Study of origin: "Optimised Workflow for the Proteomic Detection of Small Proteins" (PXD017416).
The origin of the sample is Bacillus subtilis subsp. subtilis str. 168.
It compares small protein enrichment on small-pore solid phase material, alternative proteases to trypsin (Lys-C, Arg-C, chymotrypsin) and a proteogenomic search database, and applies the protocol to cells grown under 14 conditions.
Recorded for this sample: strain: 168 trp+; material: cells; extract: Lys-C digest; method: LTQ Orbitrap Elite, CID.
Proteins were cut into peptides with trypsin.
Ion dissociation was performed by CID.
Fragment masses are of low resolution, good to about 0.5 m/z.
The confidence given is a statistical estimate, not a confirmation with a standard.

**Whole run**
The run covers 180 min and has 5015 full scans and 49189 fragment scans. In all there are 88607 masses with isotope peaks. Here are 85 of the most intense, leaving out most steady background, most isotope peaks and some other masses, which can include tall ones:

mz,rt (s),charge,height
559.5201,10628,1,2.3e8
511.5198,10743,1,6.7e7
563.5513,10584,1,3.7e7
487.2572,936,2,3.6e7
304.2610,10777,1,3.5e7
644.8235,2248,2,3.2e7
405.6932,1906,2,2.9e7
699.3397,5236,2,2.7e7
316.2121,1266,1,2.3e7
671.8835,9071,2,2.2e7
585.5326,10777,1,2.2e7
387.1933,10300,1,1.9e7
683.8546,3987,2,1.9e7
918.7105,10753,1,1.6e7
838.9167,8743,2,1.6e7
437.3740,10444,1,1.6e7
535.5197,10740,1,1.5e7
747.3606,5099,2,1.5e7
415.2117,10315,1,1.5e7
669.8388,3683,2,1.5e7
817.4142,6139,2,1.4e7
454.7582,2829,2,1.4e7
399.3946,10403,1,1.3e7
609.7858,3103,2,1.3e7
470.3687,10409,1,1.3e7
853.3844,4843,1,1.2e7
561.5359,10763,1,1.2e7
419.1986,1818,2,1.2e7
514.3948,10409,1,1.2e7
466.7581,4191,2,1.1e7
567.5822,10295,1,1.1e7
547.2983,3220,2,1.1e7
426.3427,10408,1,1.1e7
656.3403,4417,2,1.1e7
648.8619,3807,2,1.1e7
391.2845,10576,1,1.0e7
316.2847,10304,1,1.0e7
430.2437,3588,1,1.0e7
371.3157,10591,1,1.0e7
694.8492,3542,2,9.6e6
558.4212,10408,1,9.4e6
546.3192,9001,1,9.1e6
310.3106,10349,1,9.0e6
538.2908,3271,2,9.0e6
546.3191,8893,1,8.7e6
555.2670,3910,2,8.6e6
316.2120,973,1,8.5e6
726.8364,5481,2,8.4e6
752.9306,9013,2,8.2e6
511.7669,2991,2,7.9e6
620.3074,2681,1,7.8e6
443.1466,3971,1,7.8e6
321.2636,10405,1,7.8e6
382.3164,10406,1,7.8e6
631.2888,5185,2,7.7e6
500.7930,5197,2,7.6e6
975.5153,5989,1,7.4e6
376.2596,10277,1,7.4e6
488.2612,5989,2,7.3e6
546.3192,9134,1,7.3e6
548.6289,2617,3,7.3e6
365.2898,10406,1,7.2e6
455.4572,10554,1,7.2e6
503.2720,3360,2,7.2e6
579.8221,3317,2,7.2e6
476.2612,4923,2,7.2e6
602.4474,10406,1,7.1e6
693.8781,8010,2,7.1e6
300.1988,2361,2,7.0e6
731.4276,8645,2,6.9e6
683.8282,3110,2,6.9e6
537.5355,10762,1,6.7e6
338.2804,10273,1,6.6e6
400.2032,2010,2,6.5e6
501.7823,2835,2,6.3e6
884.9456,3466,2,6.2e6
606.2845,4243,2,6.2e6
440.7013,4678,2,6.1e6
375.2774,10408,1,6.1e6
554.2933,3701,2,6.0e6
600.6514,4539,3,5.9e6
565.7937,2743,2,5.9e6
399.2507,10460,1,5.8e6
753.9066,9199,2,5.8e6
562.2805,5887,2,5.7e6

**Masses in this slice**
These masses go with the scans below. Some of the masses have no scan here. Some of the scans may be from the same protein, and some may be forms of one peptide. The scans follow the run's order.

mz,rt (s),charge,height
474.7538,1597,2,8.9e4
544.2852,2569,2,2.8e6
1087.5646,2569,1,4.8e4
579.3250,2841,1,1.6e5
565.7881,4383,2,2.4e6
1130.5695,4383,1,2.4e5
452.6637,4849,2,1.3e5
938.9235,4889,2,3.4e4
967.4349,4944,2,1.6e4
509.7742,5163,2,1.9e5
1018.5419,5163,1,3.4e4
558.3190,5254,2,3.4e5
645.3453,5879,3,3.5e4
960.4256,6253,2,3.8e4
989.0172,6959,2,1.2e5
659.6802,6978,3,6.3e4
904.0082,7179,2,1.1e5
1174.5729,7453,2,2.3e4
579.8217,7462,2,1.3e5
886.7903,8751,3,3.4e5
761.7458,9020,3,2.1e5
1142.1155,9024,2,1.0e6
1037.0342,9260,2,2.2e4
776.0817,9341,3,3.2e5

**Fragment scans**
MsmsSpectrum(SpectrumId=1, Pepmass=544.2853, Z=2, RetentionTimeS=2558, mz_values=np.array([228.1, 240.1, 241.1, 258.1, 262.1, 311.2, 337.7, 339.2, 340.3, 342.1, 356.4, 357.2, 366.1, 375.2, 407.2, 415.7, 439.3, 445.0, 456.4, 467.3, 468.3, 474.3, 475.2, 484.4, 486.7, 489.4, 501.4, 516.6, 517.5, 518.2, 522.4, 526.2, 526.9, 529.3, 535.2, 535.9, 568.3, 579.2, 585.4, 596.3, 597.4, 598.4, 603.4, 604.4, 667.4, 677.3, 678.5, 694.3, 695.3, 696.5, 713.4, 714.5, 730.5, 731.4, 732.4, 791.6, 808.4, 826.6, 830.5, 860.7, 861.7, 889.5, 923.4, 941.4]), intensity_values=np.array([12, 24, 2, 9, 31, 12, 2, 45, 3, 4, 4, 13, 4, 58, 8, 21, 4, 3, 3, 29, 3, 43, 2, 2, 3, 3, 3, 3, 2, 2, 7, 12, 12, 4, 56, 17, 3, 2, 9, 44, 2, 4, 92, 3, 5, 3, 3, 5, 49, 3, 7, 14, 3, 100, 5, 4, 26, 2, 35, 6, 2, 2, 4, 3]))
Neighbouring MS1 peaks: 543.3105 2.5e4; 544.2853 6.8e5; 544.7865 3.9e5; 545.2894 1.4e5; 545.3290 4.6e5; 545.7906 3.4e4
Annotated peaks: 262.1 (y2 +DK), 375.2 (y3 +L), 474.3 (y4 +V), 603.4 (y5 +E), 731.4 (y6 +Q), 830.5 (y7 +V), 415.7 (y7^2), 258.1 (b2 +EQ), 357.2 (b3 +V), 941.4 (b8), 456.4 (y4-H2O), 585.4 (y5-H2O), 240.1 (b2-H2O), 339.2 (b3-H2O), 467.3 (b4-H2O), 596.3 (b5-H2O), 695.3 (b6-H2O), 808.4 (b7-H2O), 923.4 (b8-H2O), 535.2 (parent-H2O^2), 475.2 (y4+i), 604.4 (y5+i), 732.4 (y6+i)
Ranked matches:
#1 EQVQEVLDK 99%

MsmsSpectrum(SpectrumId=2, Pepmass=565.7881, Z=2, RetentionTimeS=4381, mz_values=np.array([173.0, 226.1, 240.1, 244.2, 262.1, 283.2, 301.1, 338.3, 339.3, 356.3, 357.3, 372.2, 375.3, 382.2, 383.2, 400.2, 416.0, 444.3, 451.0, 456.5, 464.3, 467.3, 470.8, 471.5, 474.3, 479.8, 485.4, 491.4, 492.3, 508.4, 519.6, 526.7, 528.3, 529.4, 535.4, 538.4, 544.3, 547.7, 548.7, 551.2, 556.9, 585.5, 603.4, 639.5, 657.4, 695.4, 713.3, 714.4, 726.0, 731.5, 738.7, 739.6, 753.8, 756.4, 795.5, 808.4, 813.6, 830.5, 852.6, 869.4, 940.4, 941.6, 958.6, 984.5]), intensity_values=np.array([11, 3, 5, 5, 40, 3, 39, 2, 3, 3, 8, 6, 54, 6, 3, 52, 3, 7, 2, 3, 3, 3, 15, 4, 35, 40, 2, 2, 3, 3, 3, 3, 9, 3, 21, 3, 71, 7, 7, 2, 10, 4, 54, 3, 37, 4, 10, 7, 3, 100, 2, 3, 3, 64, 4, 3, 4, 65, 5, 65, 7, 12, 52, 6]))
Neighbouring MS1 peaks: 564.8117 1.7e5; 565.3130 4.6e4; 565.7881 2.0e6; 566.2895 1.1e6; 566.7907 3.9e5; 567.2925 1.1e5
Against scan 1, the neutral mass is about 43.01 Da heavier. Shared peaks include that scan's y2, y3, y4, y5, y6 and y7. Moved by the same mass: that scan's b2 to 301.1, b3 to 400.2, b8 to 984.5.
Annotated peaks: 262.1 (y2 +DK), 375.3 (y3 +L), 474.3 (y4 +V), 603.4 (y5 +E), 731.5 (y6 +Q), 830.5 (y7 +V), 958.6 (y8 +Q), 479.8 (y8^2), 173.0 (b1 +(carb)-E), 301.1 (b2 +Q), 400.2 (b3 +V), 528.3 (b4 +Q), 657.4 (b5 +E), 756.4 (b6 +V), 869.4 (b7 +L), 984.5 (b8 +D), 244.2 (y2-H2O), 941.6 (y8-NH3), 470.8 (y8-H2O^2), 283.2 (b2-H2O), 382.2 (b3-H2O), 372.2 (a3), 357.3 (y3-H2O or y6-H2O^2), 556.9 (parent-H2O^2), 529.4 (b4+i)
Ranked matches:
#1 (carb)-EQVQEVLDK 90%

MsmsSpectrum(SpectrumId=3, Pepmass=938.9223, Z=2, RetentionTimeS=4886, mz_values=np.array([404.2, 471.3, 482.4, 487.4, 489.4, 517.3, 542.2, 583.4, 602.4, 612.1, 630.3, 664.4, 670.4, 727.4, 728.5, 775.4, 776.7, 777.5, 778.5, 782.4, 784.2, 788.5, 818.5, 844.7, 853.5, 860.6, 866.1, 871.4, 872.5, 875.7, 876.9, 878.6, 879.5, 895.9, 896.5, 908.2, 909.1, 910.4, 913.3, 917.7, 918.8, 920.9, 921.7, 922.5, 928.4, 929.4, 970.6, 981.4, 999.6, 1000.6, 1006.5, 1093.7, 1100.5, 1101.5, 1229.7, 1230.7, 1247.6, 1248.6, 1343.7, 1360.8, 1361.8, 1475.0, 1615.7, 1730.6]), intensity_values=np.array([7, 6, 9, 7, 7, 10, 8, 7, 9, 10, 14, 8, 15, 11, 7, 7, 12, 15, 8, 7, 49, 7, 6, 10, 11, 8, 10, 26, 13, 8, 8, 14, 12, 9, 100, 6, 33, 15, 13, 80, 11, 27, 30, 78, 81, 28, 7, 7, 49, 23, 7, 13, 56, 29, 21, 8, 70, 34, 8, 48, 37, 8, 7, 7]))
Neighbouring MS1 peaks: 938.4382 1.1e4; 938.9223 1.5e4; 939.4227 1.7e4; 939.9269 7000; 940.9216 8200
Annotated peaks: 482.4 (y4), 583.4 (y5 +T), 670.4 (y6 +S), 727.4 (y7 +G), 784.2 (y8 +G), 871.4 (y9 +S), 928.4 (y10 +G), 999.6 (y11 +A), 1100.5 (y12 +T), 1247.6 (y13 +F), 1360.8 (y14 +I), 404.2 (b4), 517.3 (b5 +I), 630.3 (b6 +I), 777.5 (b7 +F), 878.6 (b8 +T), 1006.5 (b10 +AG), 1093.7 (b11 +S), 1615.7 (b17), 1730.6 (b18 +D), 853.5 (y9-H2O), 981.4 (y11-H2O), 1229.7 (y13-H2O), 1343.7 (y14-NH3), 489.4 (a5), 602.4 (a6), 910.4 (y10-H2O or y18^2), 728.5 (y7+i), 778.5 (b7+i), 872.5 (y9+i), 929.4 (y10+i), 1000.6 (y11+i), 1101.5 (y12+i), 1230.7 (y13-H2O+i), 1248.6 (y13+i), 1361.8 (y14+i)
Ranked matches:
#1 GC(cam)DAIIFTAGSGGSTGYDK 99%

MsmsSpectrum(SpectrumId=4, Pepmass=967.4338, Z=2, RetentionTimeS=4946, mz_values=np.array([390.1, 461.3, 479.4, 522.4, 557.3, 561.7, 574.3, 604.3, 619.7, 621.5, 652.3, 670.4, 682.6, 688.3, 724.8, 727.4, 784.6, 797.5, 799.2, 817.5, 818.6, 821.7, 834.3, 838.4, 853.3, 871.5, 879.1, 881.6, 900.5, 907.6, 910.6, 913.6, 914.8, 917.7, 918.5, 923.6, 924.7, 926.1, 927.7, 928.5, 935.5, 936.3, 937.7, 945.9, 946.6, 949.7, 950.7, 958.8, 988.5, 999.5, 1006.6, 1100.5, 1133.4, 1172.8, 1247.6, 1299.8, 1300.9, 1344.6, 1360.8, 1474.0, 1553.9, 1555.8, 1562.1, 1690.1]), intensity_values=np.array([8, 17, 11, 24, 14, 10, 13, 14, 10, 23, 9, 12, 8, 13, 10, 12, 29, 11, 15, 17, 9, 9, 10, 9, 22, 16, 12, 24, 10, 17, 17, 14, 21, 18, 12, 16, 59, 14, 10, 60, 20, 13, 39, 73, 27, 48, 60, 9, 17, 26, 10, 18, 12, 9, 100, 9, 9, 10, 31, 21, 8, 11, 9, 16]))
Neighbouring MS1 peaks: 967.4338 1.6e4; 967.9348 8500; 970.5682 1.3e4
Relative to scan 3, this peptide measures about 57.02 Da heavier. Recurring here: that scan's y7, y8, y9, y10, y11, y12, y13 and y14. Shifted by that mass: scan 3's b4 to 461.3, b5 to 574.3, b7 to 834.3, b8 to 935.5.
Annotated peaks: 670.4 (y6), 727.4 (y7 +G), 784.6 (y8 +G), 871.5 (y9 +S), 928.5 (y10 +G), 999.5 (y11 +A), 1100.5 (y12 +T), 1247.6 (y13 +F), 1360.8 (y14 +I), 1474.0 (y15 +I), 390.1 (b3 +(cam)-GC(cam)D), 461.3 (b4 +A), 574.3 (b5 +I), 834.3 (b7 +IF), 935.5 (b8 +T), 1006.6 (b9 +A), 917.7 (b8-H2O), 988.5 (b9-H2O), 907.6 (a8), 910.6 (y18^2 or y10-H2O), 958.8 (parent-H2O^2), 918.5 (b8-H2O+i), 936.3 (b8+i)
Ranked matches:
#1 (cam)-GC(cam)DAIIFTAGSGGSTGYDK 70%

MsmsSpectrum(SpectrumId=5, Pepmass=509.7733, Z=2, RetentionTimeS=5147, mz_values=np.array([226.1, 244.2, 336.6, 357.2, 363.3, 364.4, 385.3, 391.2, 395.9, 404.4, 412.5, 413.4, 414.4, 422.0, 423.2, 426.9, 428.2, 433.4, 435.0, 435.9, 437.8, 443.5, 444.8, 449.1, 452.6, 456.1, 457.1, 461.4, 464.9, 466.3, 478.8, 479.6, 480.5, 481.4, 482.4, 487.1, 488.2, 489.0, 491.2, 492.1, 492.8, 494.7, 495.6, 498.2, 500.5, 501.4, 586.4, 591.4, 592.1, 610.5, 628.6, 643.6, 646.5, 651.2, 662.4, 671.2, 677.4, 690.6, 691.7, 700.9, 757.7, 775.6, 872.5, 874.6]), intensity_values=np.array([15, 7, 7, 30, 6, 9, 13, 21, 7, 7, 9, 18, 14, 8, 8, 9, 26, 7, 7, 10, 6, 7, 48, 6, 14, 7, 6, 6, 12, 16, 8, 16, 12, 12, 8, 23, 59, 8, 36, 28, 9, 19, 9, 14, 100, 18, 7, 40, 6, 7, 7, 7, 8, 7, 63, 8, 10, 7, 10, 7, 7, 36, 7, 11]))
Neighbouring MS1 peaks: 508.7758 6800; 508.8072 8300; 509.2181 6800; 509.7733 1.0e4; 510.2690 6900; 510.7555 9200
Annotated peaks: 391.2 (y3 +DEK), 591.4 (y5 +SL), 662.4 (y6 +A), 775.6 (y7 +I), 874.6 (y8 +V), 437.8 (y8^2), 244.2 (b2 +(carb)-TV), 357.2 (b3 +I), 428.2 (b4 +A), 628.6 (b6 +SL), 872.5 (b8 +DE), 226.1 (b2-H2O), 610.5 (b6-H2O), 500.5 (parent-H2O^2)
Ranked matches:
#1 (carb)-TVIASLDEK 85%

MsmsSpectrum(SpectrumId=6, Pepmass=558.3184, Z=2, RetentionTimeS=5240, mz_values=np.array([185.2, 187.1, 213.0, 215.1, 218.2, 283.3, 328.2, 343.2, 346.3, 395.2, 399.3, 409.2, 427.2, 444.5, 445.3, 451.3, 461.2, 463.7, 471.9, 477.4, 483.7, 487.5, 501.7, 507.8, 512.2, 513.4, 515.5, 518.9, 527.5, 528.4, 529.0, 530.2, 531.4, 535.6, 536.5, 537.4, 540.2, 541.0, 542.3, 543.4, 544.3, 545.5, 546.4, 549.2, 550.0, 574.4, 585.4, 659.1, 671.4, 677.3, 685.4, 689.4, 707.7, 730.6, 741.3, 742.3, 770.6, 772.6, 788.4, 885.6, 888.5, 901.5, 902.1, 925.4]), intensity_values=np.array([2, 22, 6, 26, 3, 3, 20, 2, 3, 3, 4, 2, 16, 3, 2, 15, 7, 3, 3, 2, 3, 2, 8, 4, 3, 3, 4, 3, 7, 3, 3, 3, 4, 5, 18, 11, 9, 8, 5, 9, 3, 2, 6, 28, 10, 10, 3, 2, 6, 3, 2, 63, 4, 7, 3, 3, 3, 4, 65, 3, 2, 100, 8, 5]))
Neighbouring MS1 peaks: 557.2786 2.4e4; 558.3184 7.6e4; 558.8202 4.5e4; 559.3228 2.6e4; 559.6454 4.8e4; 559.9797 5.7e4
Annotated peaks: 218.2 (y2 +AK), 346.3 (y4 +GA), 461.2 (y5 +D), 574.4 (y6 +L), 689.4 (y7 +D), 788.4 (y8 +V), 901.5 (y9 +L), 451.3 (y9^2), 215.1 (b2 +TL), 328.2 (b3 +L), 427.2 (b4 +V), 671.4 (y7-H2O), 409.2 (b4-H2O), 187.1 (a2), 399.3 (a4), 549.2 (parent-H2O^2)
Ranked matches:
#1 TLLVDLDGAAK 99%

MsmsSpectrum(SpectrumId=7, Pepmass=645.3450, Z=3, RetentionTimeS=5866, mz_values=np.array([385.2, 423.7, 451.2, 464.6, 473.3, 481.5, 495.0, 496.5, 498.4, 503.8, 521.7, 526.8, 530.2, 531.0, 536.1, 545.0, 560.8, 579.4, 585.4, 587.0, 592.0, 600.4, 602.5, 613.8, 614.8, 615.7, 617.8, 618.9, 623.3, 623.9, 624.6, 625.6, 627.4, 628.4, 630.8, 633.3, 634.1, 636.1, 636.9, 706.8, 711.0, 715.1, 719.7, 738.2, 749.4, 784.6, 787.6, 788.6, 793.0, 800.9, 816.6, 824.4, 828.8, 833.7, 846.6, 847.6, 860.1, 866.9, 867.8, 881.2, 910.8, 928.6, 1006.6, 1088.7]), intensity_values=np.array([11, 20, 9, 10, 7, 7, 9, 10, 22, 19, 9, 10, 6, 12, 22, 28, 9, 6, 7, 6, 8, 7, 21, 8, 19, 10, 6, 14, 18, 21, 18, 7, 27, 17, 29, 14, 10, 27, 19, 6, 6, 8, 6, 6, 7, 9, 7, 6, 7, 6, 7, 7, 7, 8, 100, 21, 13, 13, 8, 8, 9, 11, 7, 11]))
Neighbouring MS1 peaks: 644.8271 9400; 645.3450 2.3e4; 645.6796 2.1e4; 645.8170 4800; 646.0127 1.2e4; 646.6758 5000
Annotated peaks: 749.4 (y7), 846.6 (y8 +P), 1006.6 (y9 +C(cam)), 503.8 (y9^2), 496.5 (b4), 624.6 (b6 +GA), 784.6 (b7 +C(cam)), 928.6 (b9 +GS), 1088.7 (b10 +C(cam)), 545.0 (b10^2), 787.6 (b15^2), 536.1 (b10-H2O^2), 625.6 (b6+i), 847.6 (y8+i)
Ranked matches:
#1 LRLLGAC(cam)GSC(cam)PSSTITLK 99%

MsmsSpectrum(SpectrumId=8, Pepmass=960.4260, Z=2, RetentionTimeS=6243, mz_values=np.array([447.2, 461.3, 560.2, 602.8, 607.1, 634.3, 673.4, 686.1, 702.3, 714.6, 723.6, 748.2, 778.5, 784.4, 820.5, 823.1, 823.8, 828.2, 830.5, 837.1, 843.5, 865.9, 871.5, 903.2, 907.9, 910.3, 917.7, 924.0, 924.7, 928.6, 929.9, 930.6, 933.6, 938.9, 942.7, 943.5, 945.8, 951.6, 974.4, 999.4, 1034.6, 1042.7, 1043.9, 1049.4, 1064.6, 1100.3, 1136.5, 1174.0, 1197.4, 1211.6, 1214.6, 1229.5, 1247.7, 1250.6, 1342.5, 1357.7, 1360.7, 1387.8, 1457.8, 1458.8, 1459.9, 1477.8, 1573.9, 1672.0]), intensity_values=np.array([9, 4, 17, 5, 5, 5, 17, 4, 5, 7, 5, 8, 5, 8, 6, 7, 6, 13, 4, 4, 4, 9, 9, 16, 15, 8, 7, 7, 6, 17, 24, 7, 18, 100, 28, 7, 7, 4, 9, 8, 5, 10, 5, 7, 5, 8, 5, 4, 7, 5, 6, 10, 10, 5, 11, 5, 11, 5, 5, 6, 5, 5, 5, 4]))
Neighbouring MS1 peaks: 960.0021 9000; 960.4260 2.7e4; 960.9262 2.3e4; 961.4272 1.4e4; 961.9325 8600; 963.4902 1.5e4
Relative to scan 3, the neutral mass is about 43.01 Da heavier. Recurring here: that scan's y8, y9, y10, y11, y13 and y14. Shifted by that mass: scan 3's b4 to 447.2, b5 to 560.2, b6 to 673.4, b7 to 820.5, b11 to 1136.5.
Annotated peaks: 784.4 (y8), 871.5 (y9 +S), 928.6 (y10 +G), 999.4 (y11 +A), 1247.7 (y13 +FT), 1360.7 (y14 +I), 830.5 (y17^2 +DAI), 447.2 (b4), 560.2 (b5 +I), 673.4 (b6 +I), 820.5 (b7 +F), 1136.5 (b11), 1250.6 (b13 +GG), 1229.5 (y13-H2O), 974.4 (b9-H2O), 1477.8 (b16-H2O), 910.3 (y18^2 or y10-H2O), 951.6 (parent-H2O^2)
Ranked matches:
#1 (carb)-GC(cam)DAIIFTAGSGGSTGYDK 90%

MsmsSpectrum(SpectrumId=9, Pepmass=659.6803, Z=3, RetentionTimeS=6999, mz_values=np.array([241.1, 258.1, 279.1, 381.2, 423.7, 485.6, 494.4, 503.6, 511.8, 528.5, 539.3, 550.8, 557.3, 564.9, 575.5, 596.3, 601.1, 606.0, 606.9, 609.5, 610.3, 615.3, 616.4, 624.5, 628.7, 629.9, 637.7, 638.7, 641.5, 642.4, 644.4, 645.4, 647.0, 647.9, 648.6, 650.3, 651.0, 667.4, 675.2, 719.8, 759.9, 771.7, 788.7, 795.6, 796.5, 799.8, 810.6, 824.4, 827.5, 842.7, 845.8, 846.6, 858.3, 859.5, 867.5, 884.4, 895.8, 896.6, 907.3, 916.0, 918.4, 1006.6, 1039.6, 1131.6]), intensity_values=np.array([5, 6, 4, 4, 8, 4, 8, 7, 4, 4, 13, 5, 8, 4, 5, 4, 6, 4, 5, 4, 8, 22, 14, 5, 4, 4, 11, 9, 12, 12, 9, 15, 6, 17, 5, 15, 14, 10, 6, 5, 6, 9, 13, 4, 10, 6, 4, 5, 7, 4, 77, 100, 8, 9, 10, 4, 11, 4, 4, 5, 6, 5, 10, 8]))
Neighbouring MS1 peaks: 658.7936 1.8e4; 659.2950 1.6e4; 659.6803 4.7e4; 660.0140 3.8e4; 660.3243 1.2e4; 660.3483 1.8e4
Compared with scan 7, this peptide measures about 43.01 Da heavier. Recurring here: that scan's y8 and y9. Shifted by that mass: scan 7's b4 to 539.3, b6 to 667.4, b7 to 827.5, b10 to 1131.6.
Annotated peaks: 575.5 (y5), 846.6 (y8 +PSS), 423.7 (y8^2), 1006.6 (y9 +C(cam)), 719.8 (y14^2), 539.3 (b4), 596.3 (b5 +G), 667.4 (b6 +A), 827.5 (b7 +C(cam)), 884.4 (b8 +G), 1131.6 (b10 +SC(cam)), 859.5 (b16^2), 916.0 (b17^2 +L), 644.4 (y6-H2O), 645.4 (y6-NH3), 867.5 (b8-NH3)
Ranked matches:
#1 (carb)-LRLLGAC(cam)GSC(cam)PSSTITLK 80%

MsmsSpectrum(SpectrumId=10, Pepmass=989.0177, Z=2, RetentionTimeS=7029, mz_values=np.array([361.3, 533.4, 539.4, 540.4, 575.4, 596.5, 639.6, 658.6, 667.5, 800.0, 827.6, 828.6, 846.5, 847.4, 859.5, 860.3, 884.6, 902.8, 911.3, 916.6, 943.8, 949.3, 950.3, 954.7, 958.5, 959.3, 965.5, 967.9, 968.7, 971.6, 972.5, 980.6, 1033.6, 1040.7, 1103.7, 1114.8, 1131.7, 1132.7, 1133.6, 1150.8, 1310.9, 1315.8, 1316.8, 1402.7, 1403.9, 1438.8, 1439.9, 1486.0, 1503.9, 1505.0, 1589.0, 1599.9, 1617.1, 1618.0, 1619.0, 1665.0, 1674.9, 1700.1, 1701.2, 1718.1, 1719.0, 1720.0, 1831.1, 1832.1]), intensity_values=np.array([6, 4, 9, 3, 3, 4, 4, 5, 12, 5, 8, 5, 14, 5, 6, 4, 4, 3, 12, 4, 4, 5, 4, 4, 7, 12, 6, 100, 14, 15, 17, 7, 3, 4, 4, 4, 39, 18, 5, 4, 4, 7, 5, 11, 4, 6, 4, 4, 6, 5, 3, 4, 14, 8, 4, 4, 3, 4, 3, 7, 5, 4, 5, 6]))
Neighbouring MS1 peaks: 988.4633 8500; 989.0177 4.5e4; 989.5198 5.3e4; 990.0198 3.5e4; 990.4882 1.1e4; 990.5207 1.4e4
Against scan 7, this peptide measures about 43.01 Da heavier. Recurring here: scan 7's y8. Shifted by that mass: scan 7's b4 to 539.4, b6 to 667.5, b7 to 827.6, b9 to 971.6, b10 to 1131.7.
Annotated peaks: 361.3 (y3 +TLK), 575.4 (y5 +TI), 846.5 (y8 +PSS), 1150.8 (y11 +GSC(cam)), 1438.8 (y14 +GAC(cam)), 1665.0 (y16 +LL), 911.3 (y17^2 +R), 539.4 (b4), 596.5 (b5 +G), 667.5 (b6 +A), 827.6 (b7 +C(cam)), 884.6 (b8 +G), 971.6 (b9 +S), 1131.7 (b10 +C(cam)), 1315.8 (b12 +PS), 1402.7 (b13 +S), 1503.9 (b14 +T), 1617.1 (b15 +I), 1718.1 (b16 +T), 1831.1 (b17 +L), 954.7 (b9-NH3), 1599.9 (b15-NH3), 639.6 (a6), 1103.7 (a10), 1589.0 (a15), 540.4 (b4+i), 847.4 (y8+i), 1316.8 (b12+i), 1403.9 (b13+i), 1439.9 (y14+i), 1505.0 (b14+i), 1618.0 (b15+i), 1719.0 (b16+i), 1832.1 (b17+i)
Ranked matches:
#1 (carb)-LRLLGAC(cam)GSC(cam)PSSTITLK 85%

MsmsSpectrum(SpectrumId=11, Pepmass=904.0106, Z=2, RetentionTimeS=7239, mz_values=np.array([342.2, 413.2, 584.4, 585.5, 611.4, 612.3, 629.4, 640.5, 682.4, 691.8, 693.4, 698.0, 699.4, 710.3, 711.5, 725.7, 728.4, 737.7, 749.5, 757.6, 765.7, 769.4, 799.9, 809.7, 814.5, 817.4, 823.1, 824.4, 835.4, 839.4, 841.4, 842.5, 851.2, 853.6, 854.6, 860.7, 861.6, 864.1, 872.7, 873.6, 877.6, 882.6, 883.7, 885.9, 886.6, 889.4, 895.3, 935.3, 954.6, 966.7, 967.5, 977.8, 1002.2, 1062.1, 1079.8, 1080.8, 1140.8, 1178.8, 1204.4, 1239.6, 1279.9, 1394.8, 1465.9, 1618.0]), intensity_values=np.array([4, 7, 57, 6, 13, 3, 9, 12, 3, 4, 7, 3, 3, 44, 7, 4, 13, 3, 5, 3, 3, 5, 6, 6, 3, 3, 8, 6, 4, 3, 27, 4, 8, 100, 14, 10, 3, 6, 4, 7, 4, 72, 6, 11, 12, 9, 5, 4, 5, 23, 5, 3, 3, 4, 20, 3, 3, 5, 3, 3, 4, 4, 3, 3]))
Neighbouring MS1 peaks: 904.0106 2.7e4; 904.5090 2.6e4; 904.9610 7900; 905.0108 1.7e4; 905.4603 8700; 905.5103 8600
Annotated peaks: 584.4 (y5), 699.4 (y6 +D), 853.6 (y8 +PG), 966.7 (y9 +L), 1079.8 (y10 +L), 1178.8 (y11 +V), 1279.9 (y12 +T), 640.5 (y12^2), 1394.8 (y13 +D), 698.0 (y13^2), 1465.9 (y14 +A), 342.2 (b3 +(carb)-GQI), 413.2 (b4 +A), 629.4 (b6 +DT), 728.4 (b7 +V), 841.4 (b8 +L), 954.6 (b9 +L), 682.4 (y6-NH3), 835.4 (y8-H2O), 611.4 (b6-H2O), 710.3 (b7-H2O), 824.4 (b8-NH3), 585.5 (y5+i), 842.5 (b8+i), 854.6 (y8+i), 967.5 (y9+i), 1080.8 (y10+i)
Ranked matches:
#1 (carb)-GQIADTVLLPGDPLRAK 85%

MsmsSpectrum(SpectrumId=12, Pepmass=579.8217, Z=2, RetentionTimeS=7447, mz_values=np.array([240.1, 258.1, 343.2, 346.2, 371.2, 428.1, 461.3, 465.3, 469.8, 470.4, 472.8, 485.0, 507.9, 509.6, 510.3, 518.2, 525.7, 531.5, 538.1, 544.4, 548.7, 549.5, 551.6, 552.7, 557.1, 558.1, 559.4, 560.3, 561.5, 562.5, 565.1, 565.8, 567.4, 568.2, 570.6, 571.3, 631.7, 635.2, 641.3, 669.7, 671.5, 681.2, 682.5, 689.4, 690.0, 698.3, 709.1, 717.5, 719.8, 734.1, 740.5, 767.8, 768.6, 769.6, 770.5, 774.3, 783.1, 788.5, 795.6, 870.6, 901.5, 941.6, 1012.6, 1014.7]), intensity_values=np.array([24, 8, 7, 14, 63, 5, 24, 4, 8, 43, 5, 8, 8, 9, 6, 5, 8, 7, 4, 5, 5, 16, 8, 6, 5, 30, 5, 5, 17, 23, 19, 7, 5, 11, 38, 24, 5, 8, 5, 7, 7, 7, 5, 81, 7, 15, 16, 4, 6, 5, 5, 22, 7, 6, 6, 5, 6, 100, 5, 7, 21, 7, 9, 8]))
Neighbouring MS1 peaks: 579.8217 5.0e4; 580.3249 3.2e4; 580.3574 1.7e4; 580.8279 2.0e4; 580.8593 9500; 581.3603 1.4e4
Against scan 6, the neutral mass is about 43.01 Da heavier. Recurring here: scan 6's y4, y5, y7, y8 and y9. Shifted by that mass: scan 6's b2 to 258.1, b3 to 371.2, b4 to 470.4.
Annotated peaks: 346.2 (y4), 461.3 (y5 +D), 689.4 (y7 +DL), 788.5 (y8 +V), 901.5 (y9 +L), 1014.7 (y10 +L), 507.9 (y10^2), 258.1 (b2 +(carb)-TL), 371.2 (b3 +L), 470.4 (b4 +V), 698.3 (b6 +DL), 870.6 (b8 +DG), 941.6 (b9 +A), 1012.6 (b10 +A), 240.1 (b2-H2O), 567.4 (b5-H2O), 343.2 (a3), 570.6 (parent-H2O^2)
Ranked matches:
#1 (carb)-TLLVDLDGAAK 85%

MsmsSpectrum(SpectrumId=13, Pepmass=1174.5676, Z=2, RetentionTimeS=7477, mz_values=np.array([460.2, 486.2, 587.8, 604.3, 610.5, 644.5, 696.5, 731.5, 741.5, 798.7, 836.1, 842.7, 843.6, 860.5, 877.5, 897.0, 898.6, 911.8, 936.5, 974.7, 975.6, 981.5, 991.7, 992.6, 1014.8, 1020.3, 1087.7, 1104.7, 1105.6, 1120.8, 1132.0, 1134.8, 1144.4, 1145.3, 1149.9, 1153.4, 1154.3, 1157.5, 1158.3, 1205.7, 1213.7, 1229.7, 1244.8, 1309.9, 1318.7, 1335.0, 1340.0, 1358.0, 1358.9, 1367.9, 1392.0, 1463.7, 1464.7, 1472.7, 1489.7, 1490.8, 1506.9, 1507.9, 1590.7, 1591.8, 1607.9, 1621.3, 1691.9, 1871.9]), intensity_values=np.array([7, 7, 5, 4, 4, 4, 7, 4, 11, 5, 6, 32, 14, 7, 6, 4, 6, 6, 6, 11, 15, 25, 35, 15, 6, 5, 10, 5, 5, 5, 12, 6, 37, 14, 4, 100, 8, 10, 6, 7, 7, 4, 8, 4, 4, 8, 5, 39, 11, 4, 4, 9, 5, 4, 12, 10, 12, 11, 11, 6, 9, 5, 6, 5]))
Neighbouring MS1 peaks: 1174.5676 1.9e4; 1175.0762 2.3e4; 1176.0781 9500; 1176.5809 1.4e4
Annotated peaks: 644.5 (y6), 741.5 (y7 +P), 842.7 (y8 +T), 1014.8 (y10 +GD), 1244.8 (y12 +TE), 1358.0 (y13 +L), 981.5 (y18^2), 991.7 (b8), 1104.7 (b9 +L), 1205.7 (b10 +T), 1335.0 (b11 +E), 1392.0 (b12 +G), 1506.9 (b13 +D), 1607.9 (b14 +T), 1340.0 (y13-H2O), 974.7 (b8-NH3), 1087.7 (b9-NH3), 1489.7 (b13-NH3), 1590.7 (b14-NH3), 1871.9 (b17-NH3), 843.6 (y8+i), 992.6 (b8+i), 1358.9 (y13+i), 1490.8 (b13-NH3+i), 1507.9 (b13+i), 1591.8 (b14-NH3+i)
Ranked matches:
#1 (carb)-NTENRAFDLTEGDTPIAEALK 70%

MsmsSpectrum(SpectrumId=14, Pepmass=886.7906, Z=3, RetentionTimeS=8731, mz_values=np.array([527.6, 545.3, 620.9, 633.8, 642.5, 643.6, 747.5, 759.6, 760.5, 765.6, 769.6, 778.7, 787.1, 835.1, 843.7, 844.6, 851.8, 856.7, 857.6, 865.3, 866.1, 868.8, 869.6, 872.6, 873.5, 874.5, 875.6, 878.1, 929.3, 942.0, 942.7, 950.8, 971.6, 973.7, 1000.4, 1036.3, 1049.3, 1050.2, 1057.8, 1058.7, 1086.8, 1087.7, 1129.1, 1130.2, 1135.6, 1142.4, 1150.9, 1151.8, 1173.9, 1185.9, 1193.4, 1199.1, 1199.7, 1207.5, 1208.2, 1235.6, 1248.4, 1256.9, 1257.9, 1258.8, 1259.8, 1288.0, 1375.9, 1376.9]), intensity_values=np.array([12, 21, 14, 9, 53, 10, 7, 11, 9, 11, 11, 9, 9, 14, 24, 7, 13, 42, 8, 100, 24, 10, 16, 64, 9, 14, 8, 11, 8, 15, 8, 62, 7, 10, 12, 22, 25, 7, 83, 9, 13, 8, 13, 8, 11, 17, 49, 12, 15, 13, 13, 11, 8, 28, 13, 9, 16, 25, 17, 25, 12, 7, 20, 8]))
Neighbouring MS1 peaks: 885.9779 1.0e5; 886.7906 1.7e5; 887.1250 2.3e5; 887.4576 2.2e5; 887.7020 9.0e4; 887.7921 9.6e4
Annotated peaks: 545.3 (y5), 759.6 (y7 +VD), 874.5 (y8 +D), 973.7 (y9 +V), 1086.8 (y10 +L), 1173.9 (y21^2), 642.5 (b11^2), 787.1 (b13^2 +C(cam)E), 843.7 (b14^2 +L), 950.8 (b16^2 +VD), 1000.4 (b17^2 +V), 1057.8 (b18^2 +D), 1150.9 (b20^2 +EG), 1207.5 (b21^2 +I), 1256.9 (b22^2 +V), 765.6 (b6-H2O or y14-H2O^2), 875.6 (y8+i), 1087.7 (y10+i)
Ranked matches:
#1 (carb)-LRPFLLRDGGDC(cam)ELVDVDEGIVK 70%

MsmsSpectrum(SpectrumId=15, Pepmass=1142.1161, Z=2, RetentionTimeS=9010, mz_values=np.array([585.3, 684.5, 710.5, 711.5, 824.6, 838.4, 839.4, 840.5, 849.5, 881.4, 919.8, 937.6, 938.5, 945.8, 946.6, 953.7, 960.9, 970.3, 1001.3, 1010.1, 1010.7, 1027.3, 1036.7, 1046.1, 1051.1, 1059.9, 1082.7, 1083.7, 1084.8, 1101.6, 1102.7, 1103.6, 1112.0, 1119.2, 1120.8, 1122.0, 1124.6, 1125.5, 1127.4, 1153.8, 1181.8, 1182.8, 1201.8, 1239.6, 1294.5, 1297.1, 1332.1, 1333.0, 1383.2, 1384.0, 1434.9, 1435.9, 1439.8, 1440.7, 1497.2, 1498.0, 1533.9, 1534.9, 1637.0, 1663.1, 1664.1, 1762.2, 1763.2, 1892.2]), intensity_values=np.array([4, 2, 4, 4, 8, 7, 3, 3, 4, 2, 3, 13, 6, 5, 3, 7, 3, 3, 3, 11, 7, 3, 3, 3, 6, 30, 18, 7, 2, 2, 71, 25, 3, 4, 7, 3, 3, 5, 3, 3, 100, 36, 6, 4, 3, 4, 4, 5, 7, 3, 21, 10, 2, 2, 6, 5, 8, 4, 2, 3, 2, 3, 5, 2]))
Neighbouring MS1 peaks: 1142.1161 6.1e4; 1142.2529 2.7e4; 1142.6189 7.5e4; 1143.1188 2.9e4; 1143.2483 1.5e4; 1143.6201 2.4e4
Annotated peaks: 849.5 (y7), 1102.7 (y10 +PGV), 1201.8 (y11 +V), 711.5 (b7), 824.6 (b8 +L), 953.7 (b9 +E), 1082.7 (b10 +E), 1181.8 (b11 +V), 1434.9 (b14 +PGV), 1533.9 (b15 +V), 1663.1 (b16 +E), 1762.2 (b17 +V), 1010.1 (b19^2 +EQ), 1059.9 (b20^2 +V), 1153.8 (a11), 1083.7 (b10+i), 1103.6 (y10+i), 1182.8 (b11+i), 1435.9 (b14+i), 1534.9 (b15+i), 1664.1 (b16+i)
Ranked matches:
#1 AGIERALLEEVPGVVEVEQVF 99%

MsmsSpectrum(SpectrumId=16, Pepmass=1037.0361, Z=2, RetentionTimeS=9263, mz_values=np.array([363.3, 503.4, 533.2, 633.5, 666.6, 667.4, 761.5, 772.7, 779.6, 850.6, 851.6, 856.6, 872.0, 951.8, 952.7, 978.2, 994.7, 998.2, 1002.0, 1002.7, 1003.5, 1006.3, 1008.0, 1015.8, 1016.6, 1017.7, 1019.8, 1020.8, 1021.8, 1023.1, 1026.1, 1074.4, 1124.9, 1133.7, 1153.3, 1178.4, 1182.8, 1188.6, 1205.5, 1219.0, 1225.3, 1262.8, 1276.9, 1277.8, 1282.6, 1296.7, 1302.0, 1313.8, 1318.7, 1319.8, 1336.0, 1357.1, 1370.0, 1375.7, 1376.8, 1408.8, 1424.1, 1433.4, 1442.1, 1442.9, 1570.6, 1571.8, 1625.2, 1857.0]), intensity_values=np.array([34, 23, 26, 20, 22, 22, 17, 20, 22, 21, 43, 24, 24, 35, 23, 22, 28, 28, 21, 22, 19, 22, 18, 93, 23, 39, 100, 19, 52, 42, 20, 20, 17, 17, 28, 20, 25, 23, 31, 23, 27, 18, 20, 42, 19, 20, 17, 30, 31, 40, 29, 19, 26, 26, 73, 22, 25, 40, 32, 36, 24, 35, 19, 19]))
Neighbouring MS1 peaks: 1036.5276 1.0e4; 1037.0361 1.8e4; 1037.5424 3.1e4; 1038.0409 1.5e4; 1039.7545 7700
Annotated peaks: 503.4 (y5), 666.6 (y6 +Y), 779.6 (y7 +L), 850.6 (y8 +A), 951.8 (y9 +T), 1442.1 (y13), 363.3 (b3 +(carb)-YGV), 761.5 (b7), 1021.8 (b9 +ME), 1276.9 (b12-H2O), 952.7 (y9+i)
Ranked matches:
#1 (carb)-YGVLGVEMETTALYTLAAK 85%

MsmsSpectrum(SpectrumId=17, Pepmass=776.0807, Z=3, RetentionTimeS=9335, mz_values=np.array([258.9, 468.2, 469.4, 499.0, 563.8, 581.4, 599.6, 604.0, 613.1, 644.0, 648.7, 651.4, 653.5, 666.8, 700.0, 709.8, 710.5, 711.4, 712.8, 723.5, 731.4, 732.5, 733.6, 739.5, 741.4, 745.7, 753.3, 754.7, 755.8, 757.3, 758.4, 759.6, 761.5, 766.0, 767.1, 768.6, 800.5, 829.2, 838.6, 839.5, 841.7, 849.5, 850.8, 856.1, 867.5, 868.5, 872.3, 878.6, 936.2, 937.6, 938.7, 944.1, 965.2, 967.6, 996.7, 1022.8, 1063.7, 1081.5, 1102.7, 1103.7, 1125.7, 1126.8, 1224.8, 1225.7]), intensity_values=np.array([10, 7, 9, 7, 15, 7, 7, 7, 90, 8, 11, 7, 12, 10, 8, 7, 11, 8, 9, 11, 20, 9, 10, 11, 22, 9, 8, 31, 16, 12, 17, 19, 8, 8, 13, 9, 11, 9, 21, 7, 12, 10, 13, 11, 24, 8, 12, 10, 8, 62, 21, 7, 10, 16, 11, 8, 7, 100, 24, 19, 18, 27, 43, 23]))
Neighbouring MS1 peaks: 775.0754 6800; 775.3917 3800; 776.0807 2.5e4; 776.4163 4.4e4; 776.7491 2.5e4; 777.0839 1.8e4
Annotated peaks: 849.5 (y7), 1102.7 (y10 +PGV), 754.7 (b7), 867.5 (b8 +L), 996.7 (b9 +E), 499.0 (b9^2), 1125.7 (b10 +E), 1224.8 (b11 +V), 613.1 (b11^2), 739.5 (b14^2 +PGV), 967.6 (b18^2), 1081.5 (b20^2 +QV), 604.0 (b11-H2O^2), 1022.8 (b19-H2O^2), 755.8 (b7+i), 868.5 (b8+i), 1103.7 (y10+i), 1225.7 (b11+i)
Ranked matches:
#1 (carb)-AGIERALLEEVPGVVEVEQVF 35%

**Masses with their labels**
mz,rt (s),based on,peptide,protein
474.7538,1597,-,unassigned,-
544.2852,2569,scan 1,EQVQEVLDK,yutI
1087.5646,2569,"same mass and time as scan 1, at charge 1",EQVQEVLDK,yutI
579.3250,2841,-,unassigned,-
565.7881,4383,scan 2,(carb)-EQVQEVLDK,yutI
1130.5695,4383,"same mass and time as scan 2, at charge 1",(carb)-EQVQEVLDK,yutI
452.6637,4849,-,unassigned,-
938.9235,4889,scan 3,GC(cam)DAIIFTAGSGGSTGYDK,yhfK
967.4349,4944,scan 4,(cam)-GC(cam)DAIIFTAGSGGSTGYDK (uncertain),"yhfK, if the peptide is right"
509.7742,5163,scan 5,(carb)-TVIASLDEK,yhfK
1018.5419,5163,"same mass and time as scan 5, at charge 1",(carb)-TVIASLDEK,yhfK
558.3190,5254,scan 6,TLLVDLDGAAK,yhfK
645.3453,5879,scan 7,LRLLGAC(cam)GSC(cam)PSSTITLK,yutI
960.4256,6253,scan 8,(carb)-GC(cam)DAIIFTAGSGGSTGYDK,yhfK
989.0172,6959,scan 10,(carb)-LRLLGAC(cam)GSC(cam)PSSTITLK,yutI
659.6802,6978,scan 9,(carb)-LRLLGAC(cam)GSC(cam)PSSTITLK (uncertain),"yutI, if the peptide is right"
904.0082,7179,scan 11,(carb)-GQIADTVLLPGDPLRAK,deoD
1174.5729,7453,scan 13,(carb)-NTENRAFDLTEGDTPIAEALK (uncertain),"yhfK, if the peptide is right"
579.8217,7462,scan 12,(carb)-TLLVDLDGAAK,yhfK
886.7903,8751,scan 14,(carb)-LRPFLLRDGGDC(cam)ELVDVDEGIVK (uncertain),"yutI, if the peptide is right"
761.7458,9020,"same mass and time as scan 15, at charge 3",AGIERALLEEVPGVVEVEQVF,yutI
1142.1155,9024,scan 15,AGIERALLEEVPGVVEVEQVF,yutI
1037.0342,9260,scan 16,(carb)-YGVLGVEMETTALYTLAAK,deoD
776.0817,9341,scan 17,(carb)-AGIERALLEEVPGVVEVEQVF (only a guess),"yutI, if the peptide is right"

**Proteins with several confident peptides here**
- Scans 1, 2, 7, 10 and 15: 3 peptides of Putative nitrogen fixation protein YutI (yutI, O32119). These scans cover residues 41-49 and 73-111 of its 111 residues. Scans 9, 14 and 17 may belong here too.
- Scans 3, 5, 6, 8 and 12: 3 peptides of Uncharacterized sugar epimerase YhfK (yhfK, O07609). These scans cover residues 66-95 and 183-191 of its 214 residues. Scans 4 and 13 may belong here too.
- Scans 11 and 16: 2 peptides of Purine nucleoside phosphorylase DeoD-type (deoD, O34925). These scans cover residues 10-26 and 172-190 of its 233 residues.